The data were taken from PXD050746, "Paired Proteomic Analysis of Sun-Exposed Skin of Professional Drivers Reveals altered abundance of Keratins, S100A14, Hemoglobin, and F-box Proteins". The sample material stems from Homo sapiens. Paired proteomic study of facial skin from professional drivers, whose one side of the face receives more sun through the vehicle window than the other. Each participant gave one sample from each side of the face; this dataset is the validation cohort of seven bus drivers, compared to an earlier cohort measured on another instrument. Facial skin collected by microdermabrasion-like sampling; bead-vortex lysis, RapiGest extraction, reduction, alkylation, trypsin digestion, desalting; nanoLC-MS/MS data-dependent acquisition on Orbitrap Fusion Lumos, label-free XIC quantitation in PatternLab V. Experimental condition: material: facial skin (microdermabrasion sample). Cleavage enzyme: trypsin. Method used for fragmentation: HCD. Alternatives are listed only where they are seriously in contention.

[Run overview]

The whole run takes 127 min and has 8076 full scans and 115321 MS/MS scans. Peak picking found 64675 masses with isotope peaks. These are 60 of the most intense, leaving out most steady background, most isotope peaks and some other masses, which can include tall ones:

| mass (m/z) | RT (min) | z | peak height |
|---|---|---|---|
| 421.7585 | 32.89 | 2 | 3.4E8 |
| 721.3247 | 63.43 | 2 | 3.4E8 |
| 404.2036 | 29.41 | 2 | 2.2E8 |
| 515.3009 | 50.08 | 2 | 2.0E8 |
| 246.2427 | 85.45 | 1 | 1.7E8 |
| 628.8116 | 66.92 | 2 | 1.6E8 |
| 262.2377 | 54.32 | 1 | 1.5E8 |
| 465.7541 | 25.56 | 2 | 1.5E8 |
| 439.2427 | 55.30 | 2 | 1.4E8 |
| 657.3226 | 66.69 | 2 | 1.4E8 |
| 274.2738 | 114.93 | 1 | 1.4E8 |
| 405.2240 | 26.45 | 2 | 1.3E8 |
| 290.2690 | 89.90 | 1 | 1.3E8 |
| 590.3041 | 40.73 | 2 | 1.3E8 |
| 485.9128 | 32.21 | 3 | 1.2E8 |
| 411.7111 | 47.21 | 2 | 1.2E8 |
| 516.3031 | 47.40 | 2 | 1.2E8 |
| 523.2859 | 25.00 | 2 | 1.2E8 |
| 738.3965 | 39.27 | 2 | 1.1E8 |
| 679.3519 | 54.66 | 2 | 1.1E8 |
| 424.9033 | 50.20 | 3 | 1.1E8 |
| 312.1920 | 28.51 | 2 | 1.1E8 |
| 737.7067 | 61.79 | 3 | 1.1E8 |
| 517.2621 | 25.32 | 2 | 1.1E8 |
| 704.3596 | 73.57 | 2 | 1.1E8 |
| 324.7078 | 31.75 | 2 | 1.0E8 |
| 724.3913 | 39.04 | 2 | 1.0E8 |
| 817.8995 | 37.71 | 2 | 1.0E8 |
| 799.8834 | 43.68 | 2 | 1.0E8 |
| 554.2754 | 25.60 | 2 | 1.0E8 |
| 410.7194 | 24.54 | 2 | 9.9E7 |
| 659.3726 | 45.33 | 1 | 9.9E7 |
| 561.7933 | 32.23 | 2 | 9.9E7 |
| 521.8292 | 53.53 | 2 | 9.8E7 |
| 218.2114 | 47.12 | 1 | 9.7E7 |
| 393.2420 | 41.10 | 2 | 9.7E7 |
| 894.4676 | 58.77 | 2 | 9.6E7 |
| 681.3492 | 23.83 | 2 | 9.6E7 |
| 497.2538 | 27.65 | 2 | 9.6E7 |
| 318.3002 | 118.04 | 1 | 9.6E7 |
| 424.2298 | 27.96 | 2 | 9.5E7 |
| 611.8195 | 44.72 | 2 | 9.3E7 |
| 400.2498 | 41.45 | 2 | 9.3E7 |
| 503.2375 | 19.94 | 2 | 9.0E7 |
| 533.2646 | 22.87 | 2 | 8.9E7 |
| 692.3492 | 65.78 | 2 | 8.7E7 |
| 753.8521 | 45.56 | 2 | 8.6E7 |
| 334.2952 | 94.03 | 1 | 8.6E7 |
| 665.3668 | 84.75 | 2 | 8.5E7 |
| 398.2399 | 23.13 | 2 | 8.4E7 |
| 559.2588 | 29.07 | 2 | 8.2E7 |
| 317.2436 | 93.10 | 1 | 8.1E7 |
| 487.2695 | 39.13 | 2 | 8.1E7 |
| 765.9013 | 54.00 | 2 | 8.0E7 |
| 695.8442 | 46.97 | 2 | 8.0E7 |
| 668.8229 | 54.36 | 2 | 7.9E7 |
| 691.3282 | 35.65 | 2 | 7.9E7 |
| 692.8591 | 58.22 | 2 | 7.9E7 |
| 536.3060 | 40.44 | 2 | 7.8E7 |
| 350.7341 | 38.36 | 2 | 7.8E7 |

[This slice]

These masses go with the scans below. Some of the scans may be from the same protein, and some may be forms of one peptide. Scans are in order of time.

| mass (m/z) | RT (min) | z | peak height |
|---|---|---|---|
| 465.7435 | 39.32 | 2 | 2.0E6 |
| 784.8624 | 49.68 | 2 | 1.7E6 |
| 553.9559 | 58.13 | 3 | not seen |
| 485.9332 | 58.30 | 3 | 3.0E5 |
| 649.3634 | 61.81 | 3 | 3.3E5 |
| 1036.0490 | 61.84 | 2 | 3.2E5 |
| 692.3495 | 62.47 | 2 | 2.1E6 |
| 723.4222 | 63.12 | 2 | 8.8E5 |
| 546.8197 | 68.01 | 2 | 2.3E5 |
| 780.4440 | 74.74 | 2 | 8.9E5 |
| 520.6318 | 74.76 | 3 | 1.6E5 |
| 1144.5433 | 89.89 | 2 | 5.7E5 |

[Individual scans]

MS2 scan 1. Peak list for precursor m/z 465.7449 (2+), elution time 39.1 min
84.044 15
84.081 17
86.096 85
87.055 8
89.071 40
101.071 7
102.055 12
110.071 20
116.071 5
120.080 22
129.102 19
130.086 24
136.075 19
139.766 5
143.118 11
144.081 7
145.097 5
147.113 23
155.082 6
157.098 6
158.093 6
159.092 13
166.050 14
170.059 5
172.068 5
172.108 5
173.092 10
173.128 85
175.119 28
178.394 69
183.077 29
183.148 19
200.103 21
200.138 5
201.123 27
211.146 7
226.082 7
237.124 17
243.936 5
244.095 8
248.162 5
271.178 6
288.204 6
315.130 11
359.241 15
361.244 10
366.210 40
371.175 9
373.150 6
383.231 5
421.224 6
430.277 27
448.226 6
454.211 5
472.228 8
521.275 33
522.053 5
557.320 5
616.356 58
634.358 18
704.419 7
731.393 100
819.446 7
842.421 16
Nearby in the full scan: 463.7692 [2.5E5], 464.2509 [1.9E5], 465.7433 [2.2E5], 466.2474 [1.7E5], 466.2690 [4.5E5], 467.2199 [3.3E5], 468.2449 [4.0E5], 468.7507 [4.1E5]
Possible sequences:
- AQDWAAIR | confident, 99%
Source protein: Deoxyribonuclease-1-like 2 (DNASE1L2, Q92874)
Annotated peaks: y6 at 731.393, imm L/I at 86.096, y5 at 616.356, b2-17 at 183.077, y1 at 175.119, y4 at 430.277, b2 at 200.103, y7-17 at 842.421, y3 at 359.241, imm Q-17 at 84.044, imm W at 159.092, b3 at 315.130, imm Q at 101.071, y1-17 at 158.093, y7-18^2 at 421.224, y2-17 at 271.178, internal DWA at 373.150, y2 at 288.204, a2 at 172.108

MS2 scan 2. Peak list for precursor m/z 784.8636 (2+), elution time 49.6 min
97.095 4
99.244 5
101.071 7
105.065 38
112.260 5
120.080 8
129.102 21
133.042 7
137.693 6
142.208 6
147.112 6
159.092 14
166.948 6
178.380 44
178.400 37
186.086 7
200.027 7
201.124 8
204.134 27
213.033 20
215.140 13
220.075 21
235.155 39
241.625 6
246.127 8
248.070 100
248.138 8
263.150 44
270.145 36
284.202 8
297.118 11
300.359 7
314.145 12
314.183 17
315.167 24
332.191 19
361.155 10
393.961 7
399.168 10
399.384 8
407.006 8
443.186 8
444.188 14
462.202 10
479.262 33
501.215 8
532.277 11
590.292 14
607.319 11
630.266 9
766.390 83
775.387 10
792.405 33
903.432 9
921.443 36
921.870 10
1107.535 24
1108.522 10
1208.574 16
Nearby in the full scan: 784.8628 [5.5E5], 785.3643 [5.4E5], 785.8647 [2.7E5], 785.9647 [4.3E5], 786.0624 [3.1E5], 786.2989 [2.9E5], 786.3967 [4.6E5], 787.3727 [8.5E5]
Possible sequences:
- SC[Carbamidomethyl]LTWEGQQFQGK | confident, 99%
Source protein: Nuclear transport factor 2 (NUTF2, P61970)
Annotated peaks: b2 at 248.070, y8 at 921.443, y4 at 479.262, y7 at 792.405, y2 at 204.134, y3-17 at 315.167, y9 at 1107.535, a2 at 220.075, y1-18 at 129.102, y3 at 332.191, y3-18 at 314.183, y10 at 1208.574, imm W at 159.092, b4-18 at 444.188, y5-17 at 590.292, internal LT at 215.140, internal GQQ at 314.145, y5 at 607.319, b4 at 462.202, b3 at 361.155, b5-18 at 630.266, y8-18 at 903.432, imm F at 120.080, internal EGQQ at 443.186, internal GQ at 186.086, imm Q at 101.071, imm C(cam) at 133.042, y1 at 147.112

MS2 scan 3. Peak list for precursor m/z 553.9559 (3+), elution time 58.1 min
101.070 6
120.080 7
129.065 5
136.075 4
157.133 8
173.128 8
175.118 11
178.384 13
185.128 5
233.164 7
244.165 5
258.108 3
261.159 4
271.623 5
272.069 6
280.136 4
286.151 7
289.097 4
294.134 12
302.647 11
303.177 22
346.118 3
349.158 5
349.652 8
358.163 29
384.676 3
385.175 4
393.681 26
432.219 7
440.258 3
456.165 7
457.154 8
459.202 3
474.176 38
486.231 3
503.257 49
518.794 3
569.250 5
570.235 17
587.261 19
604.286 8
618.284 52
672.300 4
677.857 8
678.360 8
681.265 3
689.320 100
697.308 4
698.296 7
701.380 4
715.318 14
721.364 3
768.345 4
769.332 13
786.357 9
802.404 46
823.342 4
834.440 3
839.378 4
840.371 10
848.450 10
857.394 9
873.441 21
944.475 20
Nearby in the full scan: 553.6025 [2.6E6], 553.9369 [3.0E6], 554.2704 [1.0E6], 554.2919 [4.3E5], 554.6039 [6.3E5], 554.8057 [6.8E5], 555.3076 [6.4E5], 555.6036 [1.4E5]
Possible sequences:
- QRASLETAIADAEQR isolated at M+1 | confident, 99%
Source protein: Keratin, type II cytoskeletal 74 (KRT74, Q7RTS7) (or a close relative)
Annotated peaks: y6 at 689.320, y5 at 618.284, y4 at 503.257, y7 at 802.404, y2 at 303.177, y8 at 873.441, y1 at 175.118, internal AI-28 at 157.133, y3 at 432.219, y2-17 at 286.151, a1 at 101.070, internal AI at 185.128, y6-17 at 672.300, internal EQ at 258.108, y4-17 at 486.231

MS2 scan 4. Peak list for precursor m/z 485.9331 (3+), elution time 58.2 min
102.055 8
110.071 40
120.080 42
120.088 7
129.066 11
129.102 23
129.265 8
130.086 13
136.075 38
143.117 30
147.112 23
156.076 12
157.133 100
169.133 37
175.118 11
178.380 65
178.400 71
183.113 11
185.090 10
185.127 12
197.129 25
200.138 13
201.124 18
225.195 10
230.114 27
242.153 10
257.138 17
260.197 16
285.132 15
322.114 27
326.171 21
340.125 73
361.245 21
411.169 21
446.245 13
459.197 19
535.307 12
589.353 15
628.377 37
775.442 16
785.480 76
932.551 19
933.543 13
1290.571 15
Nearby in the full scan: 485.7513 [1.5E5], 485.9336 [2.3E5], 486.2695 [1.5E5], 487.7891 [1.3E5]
Possible sequences:
- AISDHFPVEVTLK | confident, 99%
Source protein: Deoxyribonuclease-1-like 2 (DNASE1L2, Q92874)
Annotated peaks: a2 at 157.133, y7 at 785.480, internal SDH at 340.125, imm F at 120.080, imm H at 110.071, internal SDH-18 at 322.114, y1 at 147.112, y1-18 at 129.102, y3 at 361.245, internal PVE at 326.171, y8 at 932.551, y2 at 260.197, y5 at 589.353, y1-17 at 130.086, b2 at 185.127, y9^2 at 535.307, imm E at 102.055

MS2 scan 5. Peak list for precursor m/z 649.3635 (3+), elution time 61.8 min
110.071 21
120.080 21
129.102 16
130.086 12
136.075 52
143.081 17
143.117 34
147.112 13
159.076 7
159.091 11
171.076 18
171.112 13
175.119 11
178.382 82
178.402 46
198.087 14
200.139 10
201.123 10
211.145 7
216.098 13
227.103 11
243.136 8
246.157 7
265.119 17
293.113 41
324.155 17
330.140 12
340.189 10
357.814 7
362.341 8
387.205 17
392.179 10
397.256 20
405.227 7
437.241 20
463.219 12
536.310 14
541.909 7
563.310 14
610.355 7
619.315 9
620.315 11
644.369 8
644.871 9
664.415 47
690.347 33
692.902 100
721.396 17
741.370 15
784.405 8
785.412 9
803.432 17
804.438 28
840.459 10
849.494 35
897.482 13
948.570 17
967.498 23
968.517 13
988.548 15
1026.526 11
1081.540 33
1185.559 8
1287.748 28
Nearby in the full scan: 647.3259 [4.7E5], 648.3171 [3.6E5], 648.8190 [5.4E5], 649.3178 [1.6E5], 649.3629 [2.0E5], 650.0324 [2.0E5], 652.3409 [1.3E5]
Possible sequences:
- AVYEVPPELVGQPAVHLK | confident, 99%
Source protein: Calpain-1 catalytic subunit (CAPN1, P07384)
Annotated peaks: y13^2 at 692.902, imm Y at 136.075, y6 at 664.415, y8 at 849.494, a2 at 143.117, y12 at 1287.748, imm H at 110.071, y3 at 397.256, internal PPEL at 437.241, y9 at 948.570, internal PPE at 324.155, y1-18 at 129.102, internal PPELV at 536.310, b2 at 171.112, y1 at 147.112, y1-17 at 130.086, b4 at 463.219, internal PEL at 340.189, internal VYE at 392.179, y12^2 13C at 644.871, y12^2 at 644.369, internal PAVH at 405.227

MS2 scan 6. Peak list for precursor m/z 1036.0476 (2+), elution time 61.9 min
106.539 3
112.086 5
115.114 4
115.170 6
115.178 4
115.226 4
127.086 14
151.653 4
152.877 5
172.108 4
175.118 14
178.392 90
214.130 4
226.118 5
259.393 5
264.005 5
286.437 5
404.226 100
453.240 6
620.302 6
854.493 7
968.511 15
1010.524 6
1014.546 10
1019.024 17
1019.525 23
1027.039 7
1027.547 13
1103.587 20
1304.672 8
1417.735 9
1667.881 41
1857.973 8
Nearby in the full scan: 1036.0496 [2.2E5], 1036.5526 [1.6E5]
Possible sequences:
- [Carbamidomethyl]-RPTELLSNPQFIVDGATR | possible, 40%
Source protein: Calpain-1 catalytic subunit (CAPN1, P07384), if the peptide is right
Annotated peaks: y4 at 404.226, b14 at 1667.881, y10 at 1103.587, b8 at 968.511, y1 at 175.118, p-17^2 at 1027.547, y13 at 1417.735, y17 at 1857.973, y12 at 1304.672, p-18^2 at 1027.039, internal PQ at 226.118, imm R-17 at 112.086, b1 at 214.130

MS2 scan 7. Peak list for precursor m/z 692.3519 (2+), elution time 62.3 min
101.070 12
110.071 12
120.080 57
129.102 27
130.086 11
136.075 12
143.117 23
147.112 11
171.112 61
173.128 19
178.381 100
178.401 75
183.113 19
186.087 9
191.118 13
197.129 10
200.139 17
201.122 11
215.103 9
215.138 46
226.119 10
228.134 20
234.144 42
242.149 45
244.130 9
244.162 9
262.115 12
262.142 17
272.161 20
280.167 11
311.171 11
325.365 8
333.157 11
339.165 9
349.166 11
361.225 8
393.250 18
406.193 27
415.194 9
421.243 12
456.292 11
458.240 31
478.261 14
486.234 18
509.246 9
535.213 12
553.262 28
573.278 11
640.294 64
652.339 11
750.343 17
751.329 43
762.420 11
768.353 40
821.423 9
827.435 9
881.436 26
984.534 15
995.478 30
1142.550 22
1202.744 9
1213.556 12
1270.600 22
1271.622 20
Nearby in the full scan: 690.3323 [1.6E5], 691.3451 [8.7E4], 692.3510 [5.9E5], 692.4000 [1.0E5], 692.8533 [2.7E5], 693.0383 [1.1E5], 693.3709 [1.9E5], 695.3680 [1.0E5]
Possible sequences:
- IGAFNIQSFGDSK | confident, 99%
Source protein: Deoxyribonuclease-1-like 2 (DNASE1L2, Q92874)
Annotated peaks: y6 at 640.294, b2 at 171.112, imm F at 120.080, b3 at 242.149, y7-17 at 751.329, y2 at 234.144, y7 at 768.353, y9 at 995.478, y5 at 553.262, y1-18 at 129.102, y4 at 406.193, y8 at 881.436, a2 at 143.117, y10 at 1142.550, y12 at 1270.600, internal NI at 228.134, b5-17 at 486.234, y7-18 at 750.343, internal NI-28 at 200.139, imm Q at 101.070, internal AFN at 333.157, y1 at 147.112, y1-17 at 130.086, y3 at 349.166

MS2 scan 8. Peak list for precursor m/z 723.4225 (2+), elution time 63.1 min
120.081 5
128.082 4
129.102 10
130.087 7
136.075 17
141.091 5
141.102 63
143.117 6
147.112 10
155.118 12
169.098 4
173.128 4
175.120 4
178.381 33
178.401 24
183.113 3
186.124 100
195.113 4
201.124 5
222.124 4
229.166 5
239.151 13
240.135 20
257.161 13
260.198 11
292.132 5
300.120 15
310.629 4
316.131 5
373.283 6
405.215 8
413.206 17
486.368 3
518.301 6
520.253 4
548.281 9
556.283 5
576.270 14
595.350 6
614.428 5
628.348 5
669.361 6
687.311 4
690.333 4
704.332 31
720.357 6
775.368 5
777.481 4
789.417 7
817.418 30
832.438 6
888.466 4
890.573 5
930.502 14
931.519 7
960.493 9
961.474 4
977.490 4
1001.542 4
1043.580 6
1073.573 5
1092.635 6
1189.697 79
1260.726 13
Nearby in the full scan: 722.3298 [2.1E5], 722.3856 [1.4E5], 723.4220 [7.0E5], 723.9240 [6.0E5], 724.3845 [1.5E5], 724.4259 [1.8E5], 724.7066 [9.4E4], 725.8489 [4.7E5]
Possible sequences:
- [Carbamidomethyl]-KAPSDLYQIILK | likely, 75%
- K[Carbamidomethyl]APSDLYQIILK | unlikely, 15%
The fragments leave the site open.
Source protein: Calpain-1 catalytic subunit (CAPN1, P07384)
Annotated peaks under the best match: b1 at 186.124, y10 at 1189.697, internal AP-28 at 141.102, internal PSDLYQ at 704.332, b2-17 at 240.135, internal PSDL at 413.206, imm Y at 136.075, internal PSD at 300.120, internal PSDLY at 576.270, b2 at 257.161, y11 at 1260.726, b2-18 at 239.151, y2 at 260.198, y1-18 at 129.102, y1 at 147.112, b8 at 960.493, internal LYQ at 405.215, y1-17 at 130.087, y9 at 1092.635, y3 at 373.283, internal LYQI at 518.301, y10^2 at 595.350, b6 at 669.361, b7 at 832.438, internal YQ at 292.132, y7 at 890.573, b9 at 1073.573, a2 at 229.166, y5 at 614.428, b5 at 556.283, y6 at 777.481, internal AP at 169.098, y4 at 486.368

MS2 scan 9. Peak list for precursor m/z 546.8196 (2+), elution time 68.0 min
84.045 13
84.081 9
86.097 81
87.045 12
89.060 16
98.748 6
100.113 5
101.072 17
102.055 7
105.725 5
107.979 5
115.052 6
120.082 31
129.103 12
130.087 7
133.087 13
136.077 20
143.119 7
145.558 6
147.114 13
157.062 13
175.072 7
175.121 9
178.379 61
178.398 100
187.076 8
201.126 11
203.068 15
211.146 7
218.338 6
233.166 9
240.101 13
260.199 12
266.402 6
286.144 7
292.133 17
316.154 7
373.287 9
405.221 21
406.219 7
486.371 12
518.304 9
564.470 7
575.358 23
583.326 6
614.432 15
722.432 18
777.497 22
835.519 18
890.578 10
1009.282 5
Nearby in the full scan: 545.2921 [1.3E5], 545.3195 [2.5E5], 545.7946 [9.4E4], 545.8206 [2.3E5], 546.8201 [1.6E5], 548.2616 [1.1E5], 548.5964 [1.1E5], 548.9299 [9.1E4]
Possible sequences:
- SDLYQIILK | confident, 99%
Source protein: Calpain-1 catalytic subunit (CAPN1, P07384)
Annotated peaks: imm L/I at 86.097, y6 at 777.497, imm Y at 136.077, imm Q at 101.072, y5 at 614.432, b2 at 203.068, y1 at 147.114, imm Q-17 at 84.045, y2 at 260.199, y1-18 at 129.103, y4 at 486.371, y7 at 890.578, imm K-17 at 84.081, internal LYQI at 518.304, y3 at 373.287, a2 at 175.072, b3 at 316.154, y1-17 at 130.087

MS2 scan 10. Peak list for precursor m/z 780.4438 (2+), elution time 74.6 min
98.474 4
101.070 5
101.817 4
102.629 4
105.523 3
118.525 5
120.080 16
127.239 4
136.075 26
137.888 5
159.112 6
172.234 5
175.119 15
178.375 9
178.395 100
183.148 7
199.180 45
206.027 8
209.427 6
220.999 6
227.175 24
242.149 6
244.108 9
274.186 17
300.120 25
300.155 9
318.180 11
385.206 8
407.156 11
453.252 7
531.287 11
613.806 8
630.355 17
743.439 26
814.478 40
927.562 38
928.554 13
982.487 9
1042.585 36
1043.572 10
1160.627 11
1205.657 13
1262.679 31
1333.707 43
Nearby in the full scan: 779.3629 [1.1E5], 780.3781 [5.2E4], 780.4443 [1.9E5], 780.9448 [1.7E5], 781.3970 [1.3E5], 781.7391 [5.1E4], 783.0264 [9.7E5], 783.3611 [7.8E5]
Possible sequences:
- ILAGYDLALVQEVR | confident, 99%
Source protein: Deoxyribonuclease-1-like 2 (DNASE1L2, Q92874)
Annotated peaks: a2 at 199.180, y12 at 1333.707, y7 at 814.478, y8 at 927.562, y9 at 1042.585, y11 at 1262.679, y6 at 743.439, imm Y at 136.075, b2 at 227.175, y5 at 630.355, y2 at 274.186, y1 at 175.119, y10 at 1205.657, y4 at 531.287, internal AGYD at 407.156, internal DLA at 300.155, internal LAG at 242.149, imm Q at 101.070

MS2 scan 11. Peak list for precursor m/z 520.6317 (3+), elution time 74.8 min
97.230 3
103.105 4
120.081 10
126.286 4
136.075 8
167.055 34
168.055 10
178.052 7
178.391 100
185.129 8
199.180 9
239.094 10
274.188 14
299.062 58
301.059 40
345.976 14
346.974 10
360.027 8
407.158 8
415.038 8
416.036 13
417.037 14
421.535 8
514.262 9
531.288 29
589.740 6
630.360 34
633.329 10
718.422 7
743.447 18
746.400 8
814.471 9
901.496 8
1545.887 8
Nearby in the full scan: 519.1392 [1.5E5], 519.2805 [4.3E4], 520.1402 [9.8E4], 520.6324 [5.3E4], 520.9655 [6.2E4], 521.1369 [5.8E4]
Same neutral mass as scan 10, in a different charge state and at about the same time. Shared peaks include scan 10's y2, y4, y5, y6 and y7.
Possible sequences:
- ILAGYDLALVQEVR | probable, 90%
Source protein: Deoxyribonuclease-1-like 2 (DNASE1L2, Q92874)
Annotated peaks: y5 at 630.360, y4 at 531.288, y6 at 743.447, y2 at 274.188, b6 at 633.329, y7 at 814.471, a2 at 199.180, y4-17 at 514.262, b7 at 746.400, imm Y at 136.075, internal AGYD at 407.158

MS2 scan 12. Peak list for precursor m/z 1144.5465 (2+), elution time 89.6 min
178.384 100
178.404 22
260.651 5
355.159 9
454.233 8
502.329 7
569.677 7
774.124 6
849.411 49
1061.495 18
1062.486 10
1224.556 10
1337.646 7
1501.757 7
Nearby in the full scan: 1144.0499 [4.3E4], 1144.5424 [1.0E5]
Possible sequences:
- DAVSVVDTYLYPDPEDVFSR isolated at M+1 | possible, 60%
Source protein: Deoxyribonuclease-1-like 2 (DNASE1L2, Q92874), if the peptide is right
Annotated peaks: y7 at 849.411, y9 at 1061.495, y10 at 1224.556, b4-18 at 355.159, b5-18 at 454.233, y11 at 1337.646

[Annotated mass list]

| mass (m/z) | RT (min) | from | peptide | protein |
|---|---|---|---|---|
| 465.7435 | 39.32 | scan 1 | AQDWAAIR | DNASE1L2 |
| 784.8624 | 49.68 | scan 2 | SC[Carbamidomethyl]LTWEGQQFQGK | NUTF2 |
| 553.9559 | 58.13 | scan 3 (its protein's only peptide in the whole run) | QRASLETAIADAEQR isolated at M+1 | KRT74 (or a close relative) (rests on one peptide) |
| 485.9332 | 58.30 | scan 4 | AISDHFPVEVTLK | DNASE1L2 |
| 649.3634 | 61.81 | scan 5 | AVYEVPPELVGQPAVHLK | CAPN1 |
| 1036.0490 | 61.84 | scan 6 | [Carbamidomethyl]-RPTELLSNPQFIVDGATR (only a guess) | CAPN1, if the peptide is right |
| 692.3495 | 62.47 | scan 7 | IGAFNIQSFGDSK | DNASE1L2 |
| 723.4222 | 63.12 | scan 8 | [Carbamidomethyl]-KAPSDLYQIILK (site uncertain) | CAPN1 |
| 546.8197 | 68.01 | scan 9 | SDLYQIILK | CAPN1 |
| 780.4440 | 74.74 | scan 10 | ILAGYDLALVQEVR | DNASE1L2 |
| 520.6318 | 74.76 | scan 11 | ILAGYDLALVQEVR | DNASE1L2 |
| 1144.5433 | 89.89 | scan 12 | DAVSVVDTYLYPDPEDVFSR isolated at M+1 (uncertain) | DNASE1L2, if the peptide is right |

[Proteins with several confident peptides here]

- Scans 1, 4, 7, 10 and 11: 4 peptides of Deoxyribonuclease-1-like 2 (DNASE1L2, Q92874). These scans cover residues 24-36, 49-62, 214-221 and 284-296 of its 299 residues. Scan 12 may belong here too.
- Scans 5, 8 and 9: 3 peptides of Calpain-1 catalytic subunit (CAPN1, P07384). These scans cover residues 229-240 and 444-461 of its 714 residues. Scan 6 may belong here too.